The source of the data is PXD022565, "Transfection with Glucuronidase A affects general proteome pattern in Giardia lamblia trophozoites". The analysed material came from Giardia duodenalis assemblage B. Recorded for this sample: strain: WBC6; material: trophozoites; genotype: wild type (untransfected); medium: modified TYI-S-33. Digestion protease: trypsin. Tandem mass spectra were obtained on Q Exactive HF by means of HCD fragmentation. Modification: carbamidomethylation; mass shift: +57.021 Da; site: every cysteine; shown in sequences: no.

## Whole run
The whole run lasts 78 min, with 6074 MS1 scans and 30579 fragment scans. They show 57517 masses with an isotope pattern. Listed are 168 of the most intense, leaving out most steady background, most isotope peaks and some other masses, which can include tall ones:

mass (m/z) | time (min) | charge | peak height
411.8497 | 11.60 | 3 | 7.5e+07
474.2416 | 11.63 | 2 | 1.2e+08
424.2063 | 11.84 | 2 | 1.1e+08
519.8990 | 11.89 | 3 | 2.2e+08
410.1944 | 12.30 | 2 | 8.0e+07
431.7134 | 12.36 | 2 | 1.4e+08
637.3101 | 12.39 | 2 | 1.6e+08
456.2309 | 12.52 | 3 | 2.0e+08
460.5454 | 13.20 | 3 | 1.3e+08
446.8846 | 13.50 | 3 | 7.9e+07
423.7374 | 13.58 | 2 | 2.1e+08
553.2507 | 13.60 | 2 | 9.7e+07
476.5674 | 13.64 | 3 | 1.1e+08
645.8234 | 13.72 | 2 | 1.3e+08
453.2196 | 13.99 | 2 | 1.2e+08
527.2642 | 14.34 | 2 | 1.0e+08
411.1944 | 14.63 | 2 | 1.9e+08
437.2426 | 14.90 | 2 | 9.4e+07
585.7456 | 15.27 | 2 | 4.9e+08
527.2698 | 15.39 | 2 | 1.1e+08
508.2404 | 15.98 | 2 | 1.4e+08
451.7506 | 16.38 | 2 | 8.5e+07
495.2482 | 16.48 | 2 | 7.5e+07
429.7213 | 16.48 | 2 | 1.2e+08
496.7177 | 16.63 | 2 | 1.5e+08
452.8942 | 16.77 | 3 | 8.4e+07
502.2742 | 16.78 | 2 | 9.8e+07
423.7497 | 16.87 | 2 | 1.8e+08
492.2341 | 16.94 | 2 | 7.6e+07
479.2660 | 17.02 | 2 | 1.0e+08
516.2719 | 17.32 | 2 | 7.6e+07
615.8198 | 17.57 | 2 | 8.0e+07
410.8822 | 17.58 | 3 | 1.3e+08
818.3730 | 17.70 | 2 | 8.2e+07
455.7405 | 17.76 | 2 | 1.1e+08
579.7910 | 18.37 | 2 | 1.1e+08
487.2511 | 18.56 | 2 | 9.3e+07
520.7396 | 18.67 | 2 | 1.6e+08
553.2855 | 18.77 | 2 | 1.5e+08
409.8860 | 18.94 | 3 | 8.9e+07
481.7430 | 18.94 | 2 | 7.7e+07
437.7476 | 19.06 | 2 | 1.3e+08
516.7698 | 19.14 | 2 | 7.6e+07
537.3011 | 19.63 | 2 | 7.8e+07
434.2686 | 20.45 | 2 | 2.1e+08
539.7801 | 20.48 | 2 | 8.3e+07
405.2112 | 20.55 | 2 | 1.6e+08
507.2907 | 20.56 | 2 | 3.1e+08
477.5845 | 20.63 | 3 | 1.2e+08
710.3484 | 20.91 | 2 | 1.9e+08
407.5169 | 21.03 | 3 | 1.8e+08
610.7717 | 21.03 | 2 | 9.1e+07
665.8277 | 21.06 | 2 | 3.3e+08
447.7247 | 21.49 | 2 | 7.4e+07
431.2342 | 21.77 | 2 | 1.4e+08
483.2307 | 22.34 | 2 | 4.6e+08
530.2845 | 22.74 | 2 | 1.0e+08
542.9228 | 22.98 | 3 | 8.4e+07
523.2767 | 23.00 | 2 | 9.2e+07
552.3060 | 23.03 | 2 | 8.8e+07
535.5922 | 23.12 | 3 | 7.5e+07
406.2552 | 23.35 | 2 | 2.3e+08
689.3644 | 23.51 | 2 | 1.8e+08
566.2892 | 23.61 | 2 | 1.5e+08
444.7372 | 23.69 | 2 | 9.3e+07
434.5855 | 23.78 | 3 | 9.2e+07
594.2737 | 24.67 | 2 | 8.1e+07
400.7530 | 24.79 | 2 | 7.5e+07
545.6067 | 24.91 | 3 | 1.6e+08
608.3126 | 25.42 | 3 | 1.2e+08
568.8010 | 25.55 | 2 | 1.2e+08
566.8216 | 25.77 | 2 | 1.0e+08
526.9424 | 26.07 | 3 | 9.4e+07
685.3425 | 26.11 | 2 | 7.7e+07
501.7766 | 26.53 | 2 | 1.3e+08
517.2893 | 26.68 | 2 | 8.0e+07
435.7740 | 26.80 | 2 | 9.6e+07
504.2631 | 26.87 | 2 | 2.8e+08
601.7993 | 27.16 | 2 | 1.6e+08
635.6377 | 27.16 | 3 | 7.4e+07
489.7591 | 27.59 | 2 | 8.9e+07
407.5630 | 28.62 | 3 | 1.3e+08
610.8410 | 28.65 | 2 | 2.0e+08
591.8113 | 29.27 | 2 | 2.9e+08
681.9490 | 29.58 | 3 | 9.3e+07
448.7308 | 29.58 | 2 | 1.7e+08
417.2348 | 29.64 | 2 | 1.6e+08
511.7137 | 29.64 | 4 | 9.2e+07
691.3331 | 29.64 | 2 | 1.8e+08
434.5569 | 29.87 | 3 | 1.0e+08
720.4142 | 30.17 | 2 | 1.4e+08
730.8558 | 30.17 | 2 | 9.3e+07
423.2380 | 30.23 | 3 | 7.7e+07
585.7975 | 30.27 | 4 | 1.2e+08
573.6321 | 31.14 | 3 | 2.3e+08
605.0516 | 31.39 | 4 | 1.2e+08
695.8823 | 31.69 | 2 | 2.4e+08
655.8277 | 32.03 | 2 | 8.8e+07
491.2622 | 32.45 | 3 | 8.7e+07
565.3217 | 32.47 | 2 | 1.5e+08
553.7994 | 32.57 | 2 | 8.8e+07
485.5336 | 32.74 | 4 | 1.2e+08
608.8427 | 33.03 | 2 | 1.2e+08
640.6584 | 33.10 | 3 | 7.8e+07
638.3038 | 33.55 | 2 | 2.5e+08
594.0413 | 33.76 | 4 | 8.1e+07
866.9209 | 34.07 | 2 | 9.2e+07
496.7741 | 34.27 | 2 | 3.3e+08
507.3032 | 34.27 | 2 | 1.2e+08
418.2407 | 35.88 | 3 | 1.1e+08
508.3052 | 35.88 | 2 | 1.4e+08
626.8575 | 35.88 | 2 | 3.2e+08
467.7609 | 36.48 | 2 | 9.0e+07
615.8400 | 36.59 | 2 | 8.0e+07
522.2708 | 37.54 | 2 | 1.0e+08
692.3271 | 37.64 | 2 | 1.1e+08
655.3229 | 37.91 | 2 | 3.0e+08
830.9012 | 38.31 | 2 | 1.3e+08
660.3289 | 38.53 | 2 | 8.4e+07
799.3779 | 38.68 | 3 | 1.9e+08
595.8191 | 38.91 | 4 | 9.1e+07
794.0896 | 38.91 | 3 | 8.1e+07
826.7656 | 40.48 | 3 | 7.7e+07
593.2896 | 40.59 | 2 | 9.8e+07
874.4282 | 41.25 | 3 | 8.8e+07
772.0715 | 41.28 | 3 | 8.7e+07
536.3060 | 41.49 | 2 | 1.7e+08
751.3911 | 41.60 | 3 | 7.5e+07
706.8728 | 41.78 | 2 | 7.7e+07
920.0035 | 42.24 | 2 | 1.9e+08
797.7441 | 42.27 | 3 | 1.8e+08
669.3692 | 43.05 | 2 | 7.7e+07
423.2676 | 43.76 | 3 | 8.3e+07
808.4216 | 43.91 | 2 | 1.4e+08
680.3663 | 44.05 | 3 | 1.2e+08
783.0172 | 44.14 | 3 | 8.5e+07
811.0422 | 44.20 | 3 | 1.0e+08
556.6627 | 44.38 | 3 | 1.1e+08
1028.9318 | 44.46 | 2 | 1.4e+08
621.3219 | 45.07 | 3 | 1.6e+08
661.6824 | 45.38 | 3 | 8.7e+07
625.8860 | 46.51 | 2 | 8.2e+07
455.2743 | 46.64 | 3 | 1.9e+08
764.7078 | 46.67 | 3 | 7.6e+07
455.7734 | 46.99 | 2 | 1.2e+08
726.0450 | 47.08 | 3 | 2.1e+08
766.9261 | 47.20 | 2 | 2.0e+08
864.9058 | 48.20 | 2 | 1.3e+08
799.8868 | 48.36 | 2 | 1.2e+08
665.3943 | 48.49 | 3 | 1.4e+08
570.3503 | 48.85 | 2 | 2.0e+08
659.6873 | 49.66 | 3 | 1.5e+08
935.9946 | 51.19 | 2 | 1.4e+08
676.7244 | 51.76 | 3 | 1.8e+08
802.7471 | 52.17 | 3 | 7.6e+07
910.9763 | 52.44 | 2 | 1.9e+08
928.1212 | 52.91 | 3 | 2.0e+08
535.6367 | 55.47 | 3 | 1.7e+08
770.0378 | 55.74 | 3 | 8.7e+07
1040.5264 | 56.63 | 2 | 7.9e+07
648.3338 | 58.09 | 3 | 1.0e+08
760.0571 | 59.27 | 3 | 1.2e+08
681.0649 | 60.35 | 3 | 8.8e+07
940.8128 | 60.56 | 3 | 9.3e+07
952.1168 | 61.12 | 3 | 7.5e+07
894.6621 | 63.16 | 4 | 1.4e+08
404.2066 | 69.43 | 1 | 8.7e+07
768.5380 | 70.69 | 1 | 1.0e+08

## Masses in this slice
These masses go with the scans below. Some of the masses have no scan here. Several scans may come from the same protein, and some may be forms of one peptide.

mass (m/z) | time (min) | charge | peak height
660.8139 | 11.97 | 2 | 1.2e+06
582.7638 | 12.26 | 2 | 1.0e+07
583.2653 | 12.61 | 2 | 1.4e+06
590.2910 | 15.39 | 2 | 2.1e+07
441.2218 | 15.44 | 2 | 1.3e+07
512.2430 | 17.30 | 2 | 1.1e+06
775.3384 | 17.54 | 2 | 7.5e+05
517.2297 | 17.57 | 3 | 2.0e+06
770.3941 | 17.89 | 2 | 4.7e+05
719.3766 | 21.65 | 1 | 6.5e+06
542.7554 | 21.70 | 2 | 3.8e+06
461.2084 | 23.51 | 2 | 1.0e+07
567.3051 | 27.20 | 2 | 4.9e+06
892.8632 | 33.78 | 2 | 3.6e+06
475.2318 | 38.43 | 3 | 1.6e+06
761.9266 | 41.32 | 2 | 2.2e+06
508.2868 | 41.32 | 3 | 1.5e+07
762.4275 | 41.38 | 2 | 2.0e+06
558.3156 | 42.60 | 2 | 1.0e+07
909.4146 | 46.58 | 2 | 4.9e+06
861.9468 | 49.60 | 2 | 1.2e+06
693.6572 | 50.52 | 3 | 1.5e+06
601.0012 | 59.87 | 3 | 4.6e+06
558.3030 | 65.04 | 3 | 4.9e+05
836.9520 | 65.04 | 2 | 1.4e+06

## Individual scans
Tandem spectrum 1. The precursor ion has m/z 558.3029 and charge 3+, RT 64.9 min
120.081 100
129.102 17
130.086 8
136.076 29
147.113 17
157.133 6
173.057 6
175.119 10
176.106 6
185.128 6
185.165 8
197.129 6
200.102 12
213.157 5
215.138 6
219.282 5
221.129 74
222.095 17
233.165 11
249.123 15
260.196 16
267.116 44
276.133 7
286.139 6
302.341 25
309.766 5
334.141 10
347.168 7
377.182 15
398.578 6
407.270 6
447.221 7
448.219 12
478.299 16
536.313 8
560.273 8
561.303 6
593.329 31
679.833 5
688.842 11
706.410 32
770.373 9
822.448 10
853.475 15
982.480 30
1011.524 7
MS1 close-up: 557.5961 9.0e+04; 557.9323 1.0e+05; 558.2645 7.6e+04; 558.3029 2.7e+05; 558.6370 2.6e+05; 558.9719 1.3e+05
First choice: TFQAITGTFLDAFLK 99%
Source protein: Annexin family protein/ alpha-14 giardin (QR46_1529, A0A132NWP7)
Peak identities: 120.081: immonium F | 129.102: y1-H2O | 130.086: y1-NH3 | 147.113: y1 | 157.133: internal AI-CO | 185.128: internal AI | 197.129: internal IT-H2O | 200.102: internal QA | 215.138: internal IT | 221.129: a2 | 249.123: b2 | 260.196: y2 | 276.133: internal FQ | 334.141: internal DAF | 377.182: b3 | 407.270: y3 | 447.221: internal FLDA | 448.219: b4 | 478.299: y4 | 561.303: b5 | 593.329: y5 | 706.410: y6 | 853.475: y7

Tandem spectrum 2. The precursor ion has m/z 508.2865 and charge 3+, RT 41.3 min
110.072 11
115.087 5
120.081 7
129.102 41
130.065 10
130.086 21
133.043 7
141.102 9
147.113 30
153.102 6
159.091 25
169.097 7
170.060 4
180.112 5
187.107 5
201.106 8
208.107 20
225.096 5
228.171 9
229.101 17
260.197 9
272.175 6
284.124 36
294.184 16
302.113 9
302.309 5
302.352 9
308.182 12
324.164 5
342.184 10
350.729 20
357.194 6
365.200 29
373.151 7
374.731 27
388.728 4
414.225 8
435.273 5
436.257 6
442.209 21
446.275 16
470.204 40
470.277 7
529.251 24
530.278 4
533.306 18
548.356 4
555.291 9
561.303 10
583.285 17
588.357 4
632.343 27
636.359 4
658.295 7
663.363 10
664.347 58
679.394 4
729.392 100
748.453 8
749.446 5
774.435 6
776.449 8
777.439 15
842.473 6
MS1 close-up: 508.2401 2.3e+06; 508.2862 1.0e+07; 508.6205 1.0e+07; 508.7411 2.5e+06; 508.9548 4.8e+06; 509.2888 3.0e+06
First choice: QPVKPMLPADWIK 99%
Peak identities: 129.102: y1-H2O | 130.086: y1-NH3 | 141.102: internal PA-CO | 147.113: y1 | 159.091: immonium W | 169.097: internal PA | 201.106: internal PM-CO | 208.107: b2-H2O | 228.171: internal VK | 229.101: internal PM | 260.197: y2 | 284.124: internal PAD | 302.113: internal DW | 342.184: internal PML | 357.194: internal KPM | 365.200: y6++ | 373.151: internal ADW | 388.728: b7-H2O++ | 435.273: b4-H2O | 436.257: b4-NH3 | 446.275: y3 | 470.204: internal PADW | 470.277: internal KPML | 533.306: b5-NH3 | 561.303: y4 | 583.285: internal PADWI | 632.343: y5 | 663.363: b6-H2O | 664.347: b6-NH3 | 729.392: y6 | 776.449: b7-H2O | 777.439: b7-NH3 | 842.473: y7
Further peaks fit a co-eluting peptide: RWADECDVSHVMHLFK, charge 4, m/z 508.24; its peaks: 414.225: b3 | 529.251: b4 | 658.295: b5 | 774.435: y6

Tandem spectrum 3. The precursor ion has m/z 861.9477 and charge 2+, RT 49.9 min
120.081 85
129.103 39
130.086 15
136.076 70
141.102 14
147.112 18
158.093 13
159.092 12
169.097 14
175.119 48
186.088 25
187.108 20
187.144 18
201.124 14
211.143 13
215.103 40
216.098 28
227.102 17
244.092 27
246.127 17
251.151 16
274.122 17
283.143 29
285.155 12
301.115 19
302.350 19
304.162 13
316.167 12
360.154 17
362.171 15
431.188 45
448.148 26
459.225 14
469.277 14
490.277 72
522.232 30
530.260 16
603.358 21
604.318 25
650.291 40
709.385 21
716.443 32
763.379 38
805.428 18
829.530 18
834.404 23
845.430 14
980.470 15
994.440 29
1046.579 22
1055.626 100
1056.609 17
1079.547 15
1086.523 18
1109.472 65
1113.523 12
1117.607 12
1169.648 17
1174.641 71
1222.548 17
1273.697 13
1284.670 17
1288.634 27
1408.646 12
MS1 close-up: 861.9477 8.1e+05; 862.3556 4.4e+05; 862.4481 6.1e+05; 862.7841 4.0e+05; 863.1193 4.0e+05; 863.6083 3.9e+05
First choice: FYQDNPEIIIPAFR 99%
Peak identities: 120.081: immonium F | 136.076: immonium Y | 158.093: y1-NH3 | 175.119: y1 | 283.143: a2 | 316.167: internal PAF | 490.277: y4 | 603.358: y5 | 716.443: y6 | 829.530: y7 | 1055.626: y9

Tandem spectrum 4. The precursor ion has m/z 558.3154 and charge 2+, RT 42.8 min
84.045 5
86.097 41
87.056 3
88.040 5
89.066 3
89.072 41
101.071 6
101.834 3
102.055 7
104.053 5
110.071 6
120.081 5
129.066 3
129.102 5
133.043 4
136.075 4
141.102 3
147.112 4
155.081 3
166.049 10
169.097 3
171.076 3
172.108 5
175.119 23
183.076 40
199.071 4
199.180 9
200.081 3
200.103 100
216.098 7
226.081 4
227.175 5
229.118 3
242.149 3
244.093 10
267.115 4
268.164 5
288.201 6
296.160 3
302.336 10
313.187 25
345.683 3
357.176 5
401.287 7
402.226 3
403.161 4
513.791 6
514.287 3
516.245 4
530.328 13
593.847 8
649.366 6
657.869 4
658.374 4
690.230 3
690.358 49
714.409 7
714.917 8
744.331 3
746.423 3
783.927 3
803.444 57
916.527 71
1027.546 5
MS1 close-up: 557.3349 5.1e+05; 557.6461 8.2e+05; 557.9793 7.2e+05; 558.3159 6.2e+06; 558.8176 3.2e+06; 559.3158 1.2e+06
First choice: AQLLCELIR 99%
Source protein: Annexin family protein/ alpha-14 giardin (QR46_1529, A0A132NWP7)
Peak identities: 84.045: immonium E-H2O | 86.097: immonium L/I | 101.071: immonium Q | 102.055: immonium E | 133.043: immonium C(cam) | 172.108: a2 | 175.119: y1 | 183.076: b2-NH3 | 199.180: internal LL-CO | 200.103: b2 | 227.175: internal LL | 242.149: internal QL | 288.201: y2 | 296.160: b3-NH3 | 313.187: b3 | 345.683: y5++ | 401.287: y3 | 402.226: y6++ | 403.161: internal LCE | 513.791: y8-H2O++ | 514.287: y8-NH3++ | 516.245: internal LLCE | 530.328: y4 | 690.358: y5 | 803.444: y6 | 916.527: y7

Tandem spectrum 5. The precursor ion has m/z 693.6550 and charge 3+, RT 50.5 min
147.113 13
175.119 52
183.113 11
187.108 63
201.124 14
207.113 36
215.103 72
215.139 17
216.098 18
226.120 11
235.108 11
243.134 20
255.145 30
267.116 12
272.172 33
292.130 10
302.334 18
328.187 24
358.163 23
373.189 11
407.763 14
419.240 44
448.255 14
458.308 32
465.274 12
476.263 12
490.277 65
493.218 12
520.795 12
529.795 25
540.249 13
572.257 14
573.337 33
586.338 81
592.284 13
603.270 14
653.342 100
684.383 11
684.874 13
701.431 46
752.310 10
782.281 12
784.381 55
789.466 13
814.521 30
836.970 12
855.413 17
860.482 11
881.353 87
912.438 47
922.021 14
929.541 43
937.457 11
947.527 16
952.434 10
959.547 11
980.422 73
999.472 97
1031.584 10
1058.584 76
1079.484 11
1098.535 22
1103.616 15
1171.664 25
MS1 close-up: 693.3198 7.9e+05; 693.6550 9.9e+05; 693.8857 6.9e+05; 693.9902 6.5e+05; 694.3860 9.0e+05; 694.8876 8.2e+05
First choice: VPYMTCEVVSGAMYAFPR with an M+1 precursor 99%
Peak identities: 175.119: y1 | 187.108: internal VS | 207.113: internal YA-CO | 216.098: internal SGA | 235.108: internal YA | 255.145: y2-NH3 | 272.172: y2 | 328.187: internal EVV | 419.240: y3 | 490.277: y4 | 592.284: b5 | 653.342: y5 | 752.310: b6 | 782.281: internal PYMTCE | 784.381: y6 | 855.413: y7 | 881.353: b7 | 912.438: y8 | 980.422: b8 | 999.472: y9 | 1079.484: b9 | 1098.535: y10

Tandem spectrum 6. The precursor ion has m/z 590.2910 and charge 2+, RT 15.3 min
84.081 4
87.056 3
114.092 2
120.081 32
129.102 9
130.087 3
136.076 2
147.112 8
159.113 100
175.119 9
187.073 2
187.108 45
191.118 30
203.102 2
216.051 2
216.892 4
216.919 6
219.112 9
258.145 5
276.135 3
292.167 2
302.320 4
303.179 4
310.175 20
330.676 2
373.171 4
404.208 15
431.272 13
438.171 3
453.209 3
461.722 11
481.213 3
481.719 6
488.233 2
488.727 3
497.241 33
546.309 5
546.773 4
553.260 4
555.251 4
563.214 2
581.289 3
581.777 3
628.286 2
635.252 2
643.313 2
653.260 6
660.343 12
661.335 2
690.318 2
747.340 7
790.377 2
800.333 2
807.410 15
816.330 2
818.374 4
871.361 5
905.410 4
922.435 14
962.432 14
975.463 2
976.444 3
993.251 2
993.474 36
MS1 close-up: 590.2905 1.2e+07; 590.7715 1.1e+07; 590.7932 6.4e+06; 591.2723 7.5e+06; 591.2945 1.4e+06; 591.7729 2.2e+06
First choice: SVADFNDKQR 99%
Peak identities: 84.081: immonium K-NH3 | 87.056: immonium N | 120.081: immonium F | 159.113: a2 | 175.119: y1 | 187.073: internal AD | 187.108: b2 | 258.145: b3 | 303.179: y2 | 330.676: y5++ | 373.171: b4 | 404.208: y6++ | 431.272: y3 | 453.209: y7-NH3++ | 461.722: y7++ | 488.233: y8-H2O++ | 488.727: y8-NH3++ | 497.241: y8++ | 546.773: y9++ | 581.289: parent-H2O++ | 581.777: parent-NH3++ | 643.313: y5-NH3 | 660.343: y5 | 790.377: y6-NH3 | 807.410: y6 | 905.410: y7-NH3 | 922.435: y7 | 975.463: y8-H2O | 976.444: y8-NH3 | 993.474: y8
Further peaks fit a co-eluting peptide: AFGSAGHAGDYK, charge 2, m/z 590.77; its peaks: 147.112: y1 | 219.112: b2 | 276.135: b3 | 310.175: y2 | 553.260: y5 | 628.286: b7 | 690.318: y6 | 747.340: y7 | 818.374: y8 | 962.432: y10

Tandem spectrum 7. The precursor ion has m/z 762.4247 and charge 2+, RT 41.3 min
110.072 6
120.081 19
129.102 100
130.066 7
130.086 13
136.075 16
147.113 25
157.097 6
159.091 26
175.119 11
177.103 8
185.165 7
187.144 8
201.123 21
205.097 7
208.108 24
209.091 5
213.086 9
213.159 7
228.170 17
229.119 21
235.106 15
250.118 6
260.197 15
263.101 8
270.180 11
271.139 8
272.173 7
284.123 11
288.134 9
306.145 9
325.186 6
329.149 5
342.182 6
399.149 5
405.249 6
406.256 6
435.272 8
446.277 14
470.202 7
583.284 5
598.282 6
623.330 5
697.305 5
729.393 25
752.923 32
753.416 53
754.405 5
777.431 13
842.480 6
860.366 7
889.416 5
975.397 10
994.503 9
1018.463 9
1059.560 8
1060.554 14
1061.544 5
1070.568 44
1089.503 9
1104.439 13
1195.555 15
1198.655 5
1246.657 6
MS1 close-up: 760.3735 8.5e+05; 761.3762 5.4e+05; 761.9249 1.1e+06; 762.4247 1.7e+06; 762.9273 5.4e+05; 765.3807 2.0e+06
First choice: QPVKPMLPADWIK with an M+1 precursor 99%
Peak identities: 129.102: y1-H2O | 130.086: y1-NH3 | 147.113: y1 | 159.091: immonium W | 208.108: b2-H2O | 209.091: b2-NH3 | 228.170: internal VK | 260.197: y2 | 284.123: internal PAD | 325.186: b3 | 342.182: internal PML | 435.272: b4-H2O | 446.277: y3 | 470.202: internal PADW | 583.284: internal PADWI | 623.330: b11-H2O++ | 729.393: y6 | 752.923: parent-H2O++ | 753.416: parent-NH3++ | 777.431: b7-NH3 | 842.480: y7 | 1059.560: b10-H2O | 1060.554: b10-NH3 | 1070.568: y9 | 1198.655: y10

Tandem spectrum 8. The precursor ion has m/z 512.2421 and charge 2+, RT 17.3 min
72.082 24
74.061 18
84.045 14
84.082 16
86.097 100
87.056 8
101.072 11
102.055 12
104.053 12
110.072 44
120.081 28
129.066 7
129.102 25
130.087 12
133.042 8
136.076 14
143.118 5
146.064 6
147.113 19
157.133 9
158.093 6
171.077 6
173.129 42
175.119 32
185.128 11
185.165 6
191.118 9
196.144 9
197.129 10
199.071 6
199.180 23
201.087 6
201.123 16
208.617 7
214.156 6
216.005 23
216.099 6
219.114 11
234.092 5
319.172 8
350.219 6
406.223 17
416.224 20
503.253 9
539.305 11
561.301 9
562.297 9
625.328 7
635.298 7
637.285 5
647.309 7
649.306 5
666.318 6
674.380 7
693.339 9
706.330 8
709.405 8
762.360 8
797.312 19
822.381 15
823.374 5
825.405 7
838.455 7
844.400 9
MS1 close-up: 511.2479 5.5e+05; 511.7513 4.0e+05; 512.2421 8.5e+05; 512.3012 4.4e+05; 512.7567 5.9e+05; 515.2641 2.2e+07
First choice: IICQCAMK 90%
Peak identities: 84.045: immonium Q-NH3 | 84.082: immonium K-NH3 | 86.097: immonium L/I | 101.072: immonium Q | 104.053: immonium M | 129.102: y1-H2O | 130.087: y1-NH3 | 133.042: immonium C(cam) | 147.113: y1 | 199.180: a2 | 637.285: y5 | 797.312: y6

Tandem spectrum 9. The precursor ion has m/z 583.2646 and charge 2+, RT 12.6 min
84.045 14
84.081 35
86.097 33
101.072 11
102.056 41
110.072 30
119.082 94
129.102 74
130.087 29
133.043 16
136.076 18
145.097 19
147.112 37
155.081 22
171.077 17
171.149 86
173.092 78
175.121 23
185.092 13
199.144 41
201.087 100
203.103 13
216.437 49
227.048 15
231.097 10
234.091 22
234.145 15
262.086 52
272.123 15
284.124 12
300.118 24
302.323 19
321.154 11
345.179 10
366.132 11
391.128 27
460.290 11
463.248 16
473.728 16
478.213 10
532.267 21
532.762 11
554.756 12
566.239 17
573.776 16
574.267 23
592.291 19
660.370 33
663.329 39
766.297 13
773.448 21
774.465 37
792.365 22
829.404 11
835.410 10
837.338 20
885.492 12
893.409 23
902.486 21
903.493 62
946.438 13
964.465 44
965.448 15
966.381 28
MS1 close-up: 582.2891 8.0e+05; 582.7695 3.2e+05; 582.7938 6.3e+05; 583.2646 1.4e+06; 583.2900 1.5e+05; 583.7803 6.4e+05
First choice: VVEACQDESK with an M+1 precursor 95%
Source protein: Annexin family protein/ alpha-14 giardin (QR46_1529, A0A132NWP7)
Peak identities: 84.045: immonium E-H2O | 84.081: immonium K-NH3 | 101.072: immonium Q | 102.056: immonium E | 129.102: y1-H2O | 130.087: y1-NH3 | 133.043: immonium C(cam) | 147.112: y1 | 171.149: a2 | 199.144: b2 | 234.145: y2 | 345.179: y3-H2O | 478.213: y4 | 766.297: y6 | 837.338: y7 | 966.381: y8

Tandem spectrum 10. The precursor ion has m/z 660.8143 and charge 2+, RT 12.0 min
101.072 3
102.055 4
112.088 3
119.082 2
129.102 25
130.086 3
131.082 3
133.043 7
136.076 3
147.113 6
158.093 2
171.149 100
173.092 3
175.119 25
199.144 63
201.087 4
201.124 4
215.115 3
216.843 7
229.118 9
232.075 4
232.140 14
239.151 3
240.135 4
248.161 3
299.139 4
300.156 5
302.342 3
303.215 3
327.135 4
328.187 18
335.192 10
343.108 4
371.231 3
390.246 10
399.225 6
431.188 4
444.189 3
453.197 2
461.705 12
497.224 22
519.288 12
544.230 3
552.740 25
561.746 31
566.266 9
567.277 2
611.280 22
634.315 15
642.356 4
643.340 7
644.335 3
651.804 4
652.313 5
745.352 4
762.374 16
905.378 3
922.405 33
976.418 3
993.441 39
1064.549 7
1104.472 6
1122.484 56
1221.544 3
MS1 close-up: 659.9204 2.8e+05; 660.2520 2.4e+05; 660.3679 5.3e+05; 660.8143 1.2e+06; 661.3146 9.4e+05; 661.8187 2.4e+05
First choice: VVEACQDESKR 99%
Source protein: Annexin family protein/ alpha-14 giardin (QR46_1529, A0A132NWP7)
Peak identities: 101.072: immonium Q | 102.055: immonium E | 112.088: immonium R-NH3 | 133.043: immonium C(cam) | 158.093: y1-NH3 | 171.149: a2 | 173.092: internal EA-CO | 175.119: y1 | 199.144: b2 | 201.087: internal EA | 201.124: internal VE-CO | 229.118: internal VE | 232.075: internal AC | 300.156: internal VEA | 303.215: y2 | 328.187: b3 | 371.231: a4 | 390.246: y3 | 399.225: b4 | 453.197: y7-NH3++ | 461.705: y7++ | 497.224: y8++ | 519.288: y4 | 552.740: y9-H2O++ | 561.746: y9++ | 611.280: y10++ | 634.315: y5 | 651.804: parent-H2O++ | 745.352: y6-NH3 | 762.374: y6 | 905.378: y7-NH3 | 922.405: y7 | 976.418: y8-NH3 | 993.441: y8 | 1104.472: y9-H2O | 1122.484: y9 | 1221.544: y10

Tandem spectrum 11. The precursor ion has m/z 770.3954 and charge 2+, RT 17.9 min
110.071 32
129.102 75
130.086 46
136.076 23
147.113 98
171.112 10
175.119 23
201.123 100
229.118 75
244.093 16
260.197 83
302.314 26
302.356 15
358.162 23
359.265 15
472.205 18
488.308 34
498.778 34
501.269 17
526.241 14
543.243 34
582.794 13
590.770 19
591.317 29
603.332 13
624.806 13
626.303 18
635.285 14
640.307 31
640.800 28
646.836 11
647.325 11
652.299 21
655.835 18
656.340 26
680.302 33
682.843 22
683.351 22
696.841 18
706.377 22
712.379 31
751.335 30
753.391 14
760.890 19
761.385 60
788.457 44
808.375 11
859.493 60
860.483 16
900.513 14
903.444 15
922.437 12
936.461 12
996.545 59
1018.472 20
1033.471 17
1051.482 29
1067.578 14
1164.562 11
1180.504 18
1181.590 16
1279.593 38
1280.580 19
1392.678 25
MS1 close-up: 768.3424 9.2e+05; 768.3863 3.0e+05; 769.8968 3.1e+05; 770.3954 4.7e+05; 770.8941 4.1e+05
First choice: DLENAHAGKDEVIK with an M+1 precursor 99%
Peak identities: 110.071: immonium H | 129.102: y1-H2O | 130.086: y1-NH3 | 147.113: y1 | 201.123: a2 | 229.118: b2 | 244.093: internal EN | 260.197: y2 | 358.162: b3 | 359.265: y3 | 472.205: b4 | 488.308: y4 | 498.778: y9++ | 526.241: b10++ | 543.243: b5 | 582.794: y11-NH3++ | 590.770: b11++ | 591.317: y11++ | 603.332: y5 | 640.307: b12++ | 646.836: y12-H2O++ | 647.325: y12-NH3++ | 655.835: y12++ | 656.340: y12++ M+1 | 680.302: b6 | 696.841: b13++ | 712.379: y13++ | 751.335: b7 | 760.890: parent-H2O++ | 761.385: parent-NH3++ | 788.457: y7 | 859.493: y8 | 936.461: b9 | 996.545: y9 | 1033.471: b10-H2O | 1051.482: b10 | 1067.578: y10 | 1180.504: b11 | 1279.593: b12 | 1392.678: b13

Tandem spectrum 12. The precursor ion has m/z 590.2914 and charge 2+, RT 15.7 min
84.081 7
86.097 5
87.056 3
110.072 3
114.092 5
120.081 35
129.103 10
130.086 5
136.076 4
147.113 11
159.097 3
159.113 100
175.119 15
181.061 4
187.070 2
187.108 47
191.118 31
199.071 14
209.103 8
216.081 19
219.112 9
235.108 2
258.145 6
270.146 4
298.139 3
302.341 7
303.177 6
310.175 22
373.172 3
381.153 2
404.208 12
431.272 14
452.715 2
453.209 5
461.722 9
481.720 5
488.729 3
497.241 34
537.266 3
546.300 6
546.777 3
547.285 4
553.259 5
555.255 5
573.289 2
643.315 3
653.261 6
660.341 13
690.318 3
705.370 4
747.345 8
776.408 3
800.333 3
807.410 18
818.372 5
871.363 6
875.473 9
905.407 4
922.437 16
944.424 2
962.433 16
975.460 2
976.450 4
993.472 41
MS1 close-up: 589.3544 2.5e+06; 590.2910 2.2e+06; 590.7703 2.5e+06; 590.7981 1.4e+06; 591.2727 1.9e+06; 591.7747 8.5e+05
Same precursor as scan 6 and at about the same time. The peaks in common include that scan's y5, y6, y6++, y7, y7++, y8, y8++ and y9++.
First choice: SVADFNDKQR 99%
Peak identities: 84.081: immonium K-NH3 | 87.056: immonium N | 120.081: immonium F | 159.113: a2 | 175.119: y1 | 187.070: internal AD | 187.108: b2 | 258.145: b3 | 303.177: y2 | 373.172: b4 | 404.208: y6++ | 431.272: y3 | 452.715: y7-H2O++ | 453.209: y7-NH3++ | 461.722: y7++ | 488.729: y8-NH3++ | 497.241: y8++ | 546.300: y4 | 546.777: y9++ | 643.315: y5-NH3 | 660.341: y5 | 807.410: y6 | 905.407: y7-NH3 | 922.437: y7 | 975.460: y8-H2O | 976.450: y8-NH3 | 993.472: y8
Further peaks fit a co-eluting peptide: AFGSAGHAGDYK, charge 2, m/z 590.77; its peaks: 147.113: y1 | 219.112: b2 | 310.175: y2 | 553.259: y5 | 690.318: y6 | 747.345: y7 | 871.363: b10 | 962.433: y10

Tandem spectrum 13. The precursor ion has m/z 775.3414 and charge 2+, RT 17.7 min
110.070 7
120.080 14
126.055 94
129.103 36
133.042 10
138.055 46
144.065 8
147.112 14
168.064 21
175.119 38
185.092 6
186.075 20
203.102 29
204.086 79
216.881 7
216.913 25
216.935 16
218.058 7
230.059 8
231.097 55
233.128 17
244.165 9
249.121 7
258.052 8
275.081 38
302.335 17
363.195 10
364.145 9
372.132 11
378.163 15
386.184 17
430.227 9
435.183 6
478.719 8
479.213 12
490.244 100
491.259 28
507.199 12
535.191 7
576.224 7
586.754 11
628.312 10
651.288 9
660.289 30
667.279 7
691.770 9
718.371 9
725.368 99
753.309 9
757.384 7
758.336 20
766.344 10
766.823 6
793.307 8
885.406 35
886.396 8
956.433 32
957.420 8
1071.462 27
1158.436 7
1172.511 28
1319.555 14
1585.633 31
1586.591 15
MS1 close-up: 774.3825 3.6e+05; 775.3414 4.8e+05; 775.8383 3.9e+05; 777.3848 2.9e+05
First choice: TEFTDACPHGASTR 99%
Peak identities: 110.070: immonium H | 120.080: immonium F | 133.042: immonium C(cam) | 175.119: y1 | 203.102: a2 | 231.097: b2 | 363.195: y3 | 378.163: b3 | 435.183: internal FTDA | 478.719: y9++ | 479.213: b4 | 491.259: y5 | 576.224: b5-H2O | 586.754: y11++ | 628.312: y6 | 651.288: y12-H2O++ | 660.289: y12++ | 725.368: y7 | 766.344: parent-H2O++ | 766.823: parent-NH3++ | 885.406: y8 | 956.433: y9 | 1071.462: y10 | 1172.511: y11 | 1319.555: y12

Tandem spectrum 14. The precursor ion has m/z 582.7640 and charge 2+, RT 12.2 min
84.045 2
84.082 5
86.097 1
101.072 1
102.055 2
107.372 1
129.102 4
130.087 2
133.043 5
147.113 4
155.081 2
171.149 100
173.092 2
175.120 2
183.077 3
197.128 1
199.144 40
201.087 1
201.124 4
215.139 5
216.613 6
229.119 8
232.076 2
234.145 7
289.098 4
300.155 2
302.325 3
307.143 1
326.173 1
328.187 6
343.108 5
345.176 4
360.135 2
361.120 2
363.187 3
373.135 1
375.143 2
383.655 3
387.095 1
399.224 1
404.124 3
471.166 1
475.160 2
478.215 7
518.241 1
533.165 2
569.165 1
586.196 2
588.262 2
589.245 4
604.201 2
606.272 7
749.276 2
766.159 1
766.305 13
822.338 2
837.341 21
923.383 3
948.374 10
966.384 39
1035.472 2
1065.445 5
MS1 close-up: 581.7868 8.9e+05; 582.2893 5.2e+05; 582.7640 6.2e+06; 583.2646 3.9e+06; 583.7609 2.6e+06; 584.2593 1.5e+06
Against scan 10, this peptide measures about 156.10 Da lighter. The peaks in common include scan 10's b2, b3 and b4. Shifted by that mass: scan 10's y2 to 147.113 (y1 here), y3 to 234.145 (y2 here), y4 to 363.187 (y3 here), y5 to 478.215 (y4 here), y6 to 606.272 (y5 here).
First choice: VVEACQDESK 99%
Source protein: Annexin family protein/ alpha-14 giardin (QR46_1529, A0A132NWP7)
Peak identities: 84.045: immonium E-H2O | 84.082: immonium K-NH3 | 101.072: immonium Q | 102.055: immonium E | 129.102: y1-H2O | 130.087: y1-NH3 | 133.043: immonium C(cam) | 147.113: y1 | 171.149: a2 | 173.092: internal EA-CO | 183.077: internal EA-H2O | 199.144: b2 | 201.087: internal EA | 201.124: internal VE-CO | 229.119: internal VE | 232.076: internal AC | 234.145: y2 | 289.098: internal CQ | 300.155: internal VEA | 328.187: b3 | 343.108: internal EAC-H2O | 345.176: y3-H2O | 360.135: internal ACQ | 361.120: internal EAC | 363.187: y3 | 373.135: internal QDE | 375.143: y6-NH3++ | 383.655: y6++ | 399.224: b4 | 404.124: internal CQD | 475.160: internal ACQD | 478.215: y4 | 533.165: internal CQDE | 588.262: y5-H2O | 589.245: y5-NH3 | 606.272: y5 | 749.276: y6-NH3 | 766.305: y6 | 837.341: y7 | 948.374: y8-H2O | 966.384: y8 | 1065.445: y9

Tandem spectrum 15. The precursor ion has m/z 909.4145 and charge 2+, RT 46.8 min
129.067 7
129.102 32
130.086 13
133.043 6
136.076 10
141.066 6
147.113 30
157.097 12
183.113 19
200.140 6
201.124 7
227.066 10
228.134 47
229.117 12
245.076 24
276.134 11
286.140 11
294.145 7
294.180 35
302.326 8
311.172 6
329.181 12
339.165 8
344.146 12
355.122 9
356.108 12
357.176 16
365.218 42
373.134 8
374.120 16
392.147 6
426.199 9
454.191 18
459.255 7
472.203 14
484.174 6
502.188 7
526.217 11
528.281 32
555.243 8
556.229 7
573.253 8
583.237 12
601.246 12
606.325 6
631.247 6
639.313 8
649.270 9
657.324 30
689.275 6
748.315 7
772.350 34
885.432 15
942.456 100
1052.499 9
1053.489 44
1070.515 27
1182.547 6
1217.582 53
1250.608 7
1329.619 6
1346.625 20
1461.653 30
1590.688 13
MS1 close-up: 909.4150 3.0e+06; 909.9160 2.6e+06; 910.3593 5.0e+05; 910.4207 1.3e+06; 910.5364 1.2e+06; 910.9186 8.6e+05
First choice: AGVEDEFQGLDEYAFK 99%
Source protein: Annexin family protein/ alpha-14 giardin (QR46_1529, A0A132NWP7)
Peak identities: 129.067: b2 | 129.102: y1-H2O | 130.086: y1-NH3 | 136.076: immonium Y | 147.113: y1 | 157.097: internal GV | 200.140: a3 | 201.124: internal VE-CO | 227.066: internal ED-H2O | 228.134: b3 | 229.117: internal VE | 245.076: internal ED | 276.134: internal FQ | 286.140: internal GVE | 294.180: y2 | 329.181: a4 | 339.165: b4-H2O | 344.146: internal VED | 356.108: internal EDE-H2O | 357.176: b4 | 365.218: y3 | 374.120: internal EDE | 392.147: internal DEF | 454.191: b5-H2O | 472.203: b5 | 528.281: y4 | 573.253: a6 | 583.237: b6-H2O | 601.246: b6 | 639.313: y5-H2O | 657.324: y5 | 748.315: b7 | 772.350: y6 | 885.432: y7 | 942.456: y8 | 1052.499: y9-H2O | 1053.489: y9-NH3 | 1070.515: y9 | 1217.582: y10 | 1346.625: y11 | 1461.653: y12 | 1590.688: y13

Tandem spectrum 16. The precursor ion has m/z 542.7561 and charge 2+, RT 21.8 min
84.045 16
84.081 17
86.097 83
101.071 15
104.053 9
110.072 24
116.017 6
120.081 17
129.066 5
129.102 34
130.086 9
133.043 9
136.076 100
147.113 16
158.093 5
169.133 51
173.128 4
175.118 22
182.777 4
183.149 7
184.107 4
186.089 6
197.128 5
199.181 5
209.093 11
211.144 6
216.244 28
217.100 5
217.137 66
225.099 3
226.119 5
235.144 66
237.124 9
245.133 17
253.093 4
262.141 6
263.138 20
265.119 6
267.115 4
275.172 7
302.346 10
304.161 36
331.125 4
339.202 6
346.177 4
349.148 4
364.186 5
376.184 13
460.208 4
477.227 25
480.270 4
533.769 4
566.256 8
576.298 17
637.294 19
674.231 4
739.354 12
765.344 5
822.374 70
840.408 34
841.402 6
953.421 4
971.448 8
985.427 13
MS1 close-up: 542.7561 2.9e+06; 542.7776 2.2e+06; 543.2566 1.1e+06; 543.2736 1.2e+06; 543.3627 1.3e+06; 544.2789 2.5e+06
First choice: VYGQAFDER 99%
Source protein: Annexin family protein/ alpha-14 giardin (QR46_1529, A0A132NWP7)
Peak identities: 84.045: immonium E-H2O | 101.071: immonium Q | 120.081: immonium F | 136.076: immonium Y | 158.093: y1-NH3 | 175.118: y1 | 235.144: a2 | 263.138: b2 | 304.161: y2 | 349.148: internal YGQ | 566.256: y4 | 637.294: y5 | 765.344: y6 | 822.374: y7 | 985.427: y8

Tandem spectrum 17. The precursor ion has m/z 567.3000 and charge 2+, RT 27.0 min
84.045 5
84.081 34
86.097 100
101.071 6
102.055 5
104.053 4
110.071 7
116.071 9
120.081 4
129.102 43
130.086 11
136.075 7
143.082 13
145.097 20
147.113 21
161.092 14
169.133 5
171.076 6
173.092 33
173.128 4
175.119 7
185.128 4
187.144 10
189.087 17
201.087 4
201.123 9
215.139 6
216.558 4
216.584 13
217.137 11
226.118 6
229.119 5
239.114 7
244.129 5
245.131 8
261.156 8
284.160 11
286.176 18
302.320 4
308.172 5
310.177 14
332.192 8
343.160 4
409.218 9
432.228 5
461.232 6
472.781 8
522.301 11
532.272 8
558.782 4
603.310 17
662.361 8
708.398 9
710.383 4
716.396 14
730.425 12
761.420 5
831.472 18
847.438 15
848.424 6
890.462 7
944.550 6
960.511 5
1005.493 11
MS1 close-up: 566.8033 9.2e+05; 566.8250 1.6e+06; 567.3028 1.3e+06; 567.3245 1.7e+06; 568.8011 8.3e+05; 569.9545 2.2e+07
First choice: KDEVSTWIR 99%
Source protein: Annexin family protein/ alpha-14 giardin (QR46_1529, A0A132NWP7)
Peak identities: 84.045: immonium E-H2O | 84.081: immonium K-NH3 | 86.097: immonium L/I | 102.055: immonium E | 175.119: y1 | 226.118: b2-H2O | 244.129: b2 | 558.782: parent-NH3++ | 662.361: y5 | 761.420: y6 | 890.462: y7 | 1005.493: y8
Further peaks fit a co-eluting peptide: STLTGHLIYK, charge 2, m/z 566.82; its peaks: 147.113: y1 | 189.087: b2 | 310.177: y2 | 710.383: b7 | 730.425: y6 | 831.472: y7 | 944.550: y8

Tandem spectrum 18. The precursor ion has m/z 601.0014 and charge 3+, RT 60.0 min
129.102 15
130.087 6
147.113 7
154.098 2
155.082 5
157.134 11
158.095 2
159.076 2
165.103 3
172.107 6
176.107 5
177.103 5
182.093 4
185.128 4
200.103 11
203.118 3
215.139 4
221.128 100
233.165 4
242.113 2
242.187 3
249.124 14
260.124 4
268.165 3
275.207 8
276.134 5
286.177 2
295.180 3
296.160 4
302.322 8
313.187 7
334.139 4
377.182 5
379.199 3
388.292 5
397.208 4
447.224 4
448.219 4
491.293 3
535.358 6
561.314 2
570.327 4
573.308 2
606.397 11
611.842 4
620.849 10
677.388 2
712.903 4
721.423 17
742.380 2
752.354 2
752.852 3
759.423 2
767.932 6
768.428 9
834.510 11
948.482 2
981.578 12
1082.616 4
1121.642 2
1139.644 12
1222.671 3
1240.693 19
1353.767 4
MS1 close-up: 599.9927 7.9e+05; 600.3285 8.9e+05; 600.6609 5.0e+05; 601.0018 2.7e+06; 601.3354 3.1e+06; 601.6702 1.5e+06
Relative to scan 1, this peptide measures about 128.10 Da heavier. Shared peaks include scan 1's b2, b3, b4 and y1. Shifted by that mass: that scan's y2 to 388.292 (y3 here), y3 to 535.358 (y4 here), y4 to 606.397 (y5 here), y5 to 721.423 (y6 here), y6 to 834.510 (y7 here).
First choice: TFQAITGTFLDAFLKK 99%
Source protein: Annexin family protein/ alpha-14 giardin (QR46_1529, A0A132NWP7)
Peak identities: 129.102: y1-H2O | 130.087: y1-NH3 | 147.113: y1 | 157.134: internal AI-CO | 159.076: internal TG | 172.107: internal QA-CO | 185.128: internal AI | 200.103: internal QA | 215.139: internal IT | 221.128: a2 | 242.113: internal TGT-H2O | 242.187: internal LK | 249.124: b2 | 260.124: internal TGT | 268.165: internal AIT-H2O | 275.207: y2 | 276.134: internal FQ | 286.177: internal AIT | 313.187: internal QAI | 334.139: internal DAF | 377.182: b3 | 388.292: y3 | 447.224: internal FLDA | 448.219: b4 | 491.293: y8++ | 535.358: y4 | 570.327: y10++ | 606.397: y5 | 611.842: y11-H2O++ | 620.849: y11++ | 677.388: y12++ | 712.903: y13++ | 721.423: y6 | 767.932: y14-H2O++ | 768.428: y14-NH3++ | 834.510: y7 | 981.578: y8 | 1082.616: y9 | 1121.642: y10-H2O | 1139.644: y10 | 1222.671: y11-H2O | 1240.693: y11 | 1353.767: y12

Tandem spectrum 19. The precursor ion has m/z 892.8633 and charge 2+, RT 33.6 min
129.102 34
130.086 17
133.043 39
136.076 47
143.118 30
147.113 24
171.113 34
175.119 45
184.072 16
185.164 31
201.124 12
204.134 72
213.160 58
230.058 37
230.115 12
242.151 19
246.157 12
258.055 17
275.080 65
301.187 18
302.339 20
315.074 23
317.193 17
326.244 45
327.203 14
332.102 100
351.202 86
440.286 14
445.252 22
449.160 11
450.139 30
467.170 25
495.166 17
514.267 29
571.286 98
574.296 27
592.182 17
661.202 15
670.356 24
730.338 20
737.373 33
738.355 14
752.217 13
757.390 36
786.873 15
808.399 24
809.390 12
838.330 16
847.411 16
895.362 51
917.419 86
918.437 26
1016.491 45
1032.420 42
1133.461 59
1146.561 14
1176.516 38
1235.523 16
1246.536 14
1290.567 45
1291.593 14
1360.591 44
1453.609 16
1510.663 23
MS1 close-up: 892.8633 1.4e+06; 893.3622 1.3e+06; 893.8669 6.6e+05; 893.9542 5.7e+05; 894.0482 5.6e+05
First choice: CNGYNCVCSVGYFGK 99%
Peak identities: 129.102: y1-H2O | 130.086: y1-NH3 | 133.043: a1 | 136.076: immonium Y | 147.113: y1 | 204.134: y2 | 258.055: b2-NH3 | 275.080: b2 | 315.074: b3-NH3 | 332.102: b3 | 351.202: y3 | 467.170: a4 | 495.166: b4 | 514.267: y4 | 571.286: y5 | 592.182: b5-NH3 | 670.356: y6 | 752.217: b6-NH3 | 757.390: y7 | 917.419: y8 | 1016.491: y9 | 1176.516: y10 | 1290.567: y11 | 1453.609: y12

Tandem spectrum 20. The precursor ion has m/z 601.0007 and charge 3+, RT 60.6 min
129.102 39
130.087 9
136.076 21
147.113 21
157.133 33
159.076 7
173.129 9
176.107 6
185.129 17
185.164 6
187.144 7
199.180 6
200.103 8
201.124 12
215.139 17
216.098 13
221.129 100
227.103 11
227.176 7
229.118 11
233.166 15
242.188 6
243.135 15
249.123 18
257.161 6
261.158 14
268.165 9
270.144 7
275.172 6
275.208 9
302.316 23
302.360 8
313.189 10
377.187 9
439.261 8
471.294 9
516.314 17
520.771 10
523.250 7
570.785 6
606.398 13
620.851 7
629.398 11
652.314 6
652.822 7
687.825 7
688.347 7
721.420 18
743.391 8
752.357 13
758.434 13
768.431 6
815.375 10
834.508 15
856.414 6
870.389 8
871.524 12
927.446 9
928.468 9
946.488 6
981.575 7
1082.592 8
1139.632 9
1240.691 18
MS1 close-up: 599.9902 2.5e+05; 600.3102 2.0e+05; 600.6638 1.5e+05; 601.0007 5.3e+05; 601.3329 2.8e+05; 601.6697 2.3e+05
The same precursor as scan 18. The peaks in common include that scan's y1, y2, y5, y6, y7, y8, y11 and y11++.
First choice: TFQAITGTFLDAFLKK 99%
Source protein: Annexin family protein/ alpha-14 giardin (QR46_1529, A0A132NWP7)
Peak identities: 129.102: y1-H2O | 130.087: y1-NH3 | 147.113: y1 | 221.129: a2 | 249.123: b2 | 275.208: y2 | 313.189: internal QAI | 606.398: y5 | 620.851: y11++ | 721.420: y6 | 768.431: y14-NH3++ | 834.508: y7 | 981.575: y8 | 1240.691: y11

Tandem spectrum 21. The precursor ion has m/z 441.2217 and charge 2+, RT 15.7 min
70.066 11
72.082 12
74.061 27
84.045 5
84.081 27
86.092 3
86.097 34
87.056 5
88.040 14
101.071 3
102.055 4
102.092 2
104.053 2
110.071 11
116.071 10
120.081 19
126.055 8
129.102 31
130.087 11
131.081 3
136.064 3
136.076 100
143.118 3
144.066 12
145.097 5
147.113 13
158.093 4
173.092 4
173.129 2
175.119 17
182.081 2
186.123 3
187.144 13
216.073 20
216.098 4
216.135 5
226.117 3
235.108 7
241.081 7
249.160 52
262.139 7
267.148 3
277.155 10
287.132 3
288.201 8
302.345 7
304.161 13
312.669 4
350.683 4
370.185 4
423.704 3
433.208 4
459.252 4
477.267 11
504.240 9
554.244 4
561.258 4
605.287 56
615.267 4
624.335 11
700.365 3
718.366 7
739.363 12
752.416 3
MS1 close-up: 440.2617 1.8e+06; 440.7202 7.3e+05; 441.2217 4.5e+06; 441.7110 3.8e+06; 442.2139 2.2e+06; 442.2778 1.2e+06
First choice: YLTAEER 99%
Peak identities: 74.061: immonium T | 84.045: immonium E-H2O | 86.097: immonium L/I | 102.055: immonium E | 136.076: immonium Y | 145.097: internal TA-CO | 158.093: y1-NH3 | 173.092: internal TA | 175.119: y1 | 249.160: a2 | 277.155: b2 | 287.132: y2-NH3 | 304.161: y2 | 350.683: y6-H2O++ | 433.208: y3 | 504.240: y4 | 605.287: y5 | 700.365: y6-H2O | 718.366: y6

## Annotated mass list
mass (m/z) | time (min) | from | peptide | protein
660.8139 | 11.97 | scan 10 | VVEACQDESKR | Annexin family protein/ alpha-14 giardin (A0A132NWP7)
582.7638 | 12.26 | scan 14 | VVEACQDESK | Annexin family protein/ alpha-14 giardin (A0A132NWP7)
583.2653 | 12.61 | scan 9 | VVEACQDESK with an M+1 precursor | Annexin family protein/ alpha-14 giardin (A0A132NWP7)
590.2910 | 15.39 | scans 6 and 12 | SVADFNDKQR | -
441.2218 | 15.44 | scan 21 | YLTAEER | -
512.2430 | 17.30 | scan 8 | IICQCAMK | -
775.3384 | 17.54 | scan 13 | TEFTDACPHGASTR | -
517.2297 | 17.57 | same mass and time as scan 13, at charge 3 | TEFTDACPHGASTR | -
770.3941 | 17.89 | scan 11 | DLENAHAGKDEVIK with an M+1 precursor | -
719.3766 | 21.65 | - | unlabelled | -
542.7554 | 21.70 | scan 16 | VYGQAFDER | Annexin family protein/ alpha-14 giardin (A0A132NWP7)
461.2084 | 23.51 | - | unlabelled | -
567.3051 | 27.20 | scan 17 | KDEVSTWIR | Annexin family protein/ alpha-14 giardin (A0A132NWP7)
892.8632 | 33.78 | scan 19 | CNGYNCVCSVGYFGK | -
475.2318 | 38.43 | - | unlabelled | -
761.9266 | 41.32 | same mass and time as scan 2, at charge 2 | QPVKPMLPADWIK | -
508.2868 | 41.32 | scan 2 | QPVKPMLPADWIK | -
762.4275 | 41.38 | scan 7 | QPVKPMLPADWIK with an M+1 precursor | -
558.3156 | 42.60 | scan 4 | AQLLCELIR | Annexin family protein/ alpha-14 giardin (A0A132NWP7)
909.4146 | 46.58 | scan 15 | AGVEDEFQGLDEYAFK | Annexin family protein/ alpha-14 giardin (A0A132NWP7)
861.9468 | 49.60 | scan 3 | FYQDNPEIIIPAFR | -
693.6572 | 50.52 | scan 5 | VPYMTCEVVSGAMYAFPR with an M+1 precursor | -
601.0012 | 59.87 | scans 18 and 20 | TFQAITGTFLDAFLKK | Annexin family protein/ alpha-14 giardin (A0A132NWP7)
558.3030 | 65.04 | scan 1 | TFQAITGTFLDAFLK | Annexin family protein/ alpha-14 giardin (A0A132NWP7)
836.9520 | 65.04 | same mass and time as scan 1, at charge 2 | TFQAITGTFLDAFLK | Annexin family protein/ alpha-14 giardin (A0A132NWP7)

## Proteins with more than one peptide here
- Scans 1, 4, 9, 10, 14, 15, 16, 17, 18 and 20: 8 peptides of Annexin family protein/ alpha-14 giardin (QR46_1529, A0A132NWP7). These scans cover residues 33-43, 64-79, 97-105, 197-205, 233-248 and 300-308 of its 350 residues.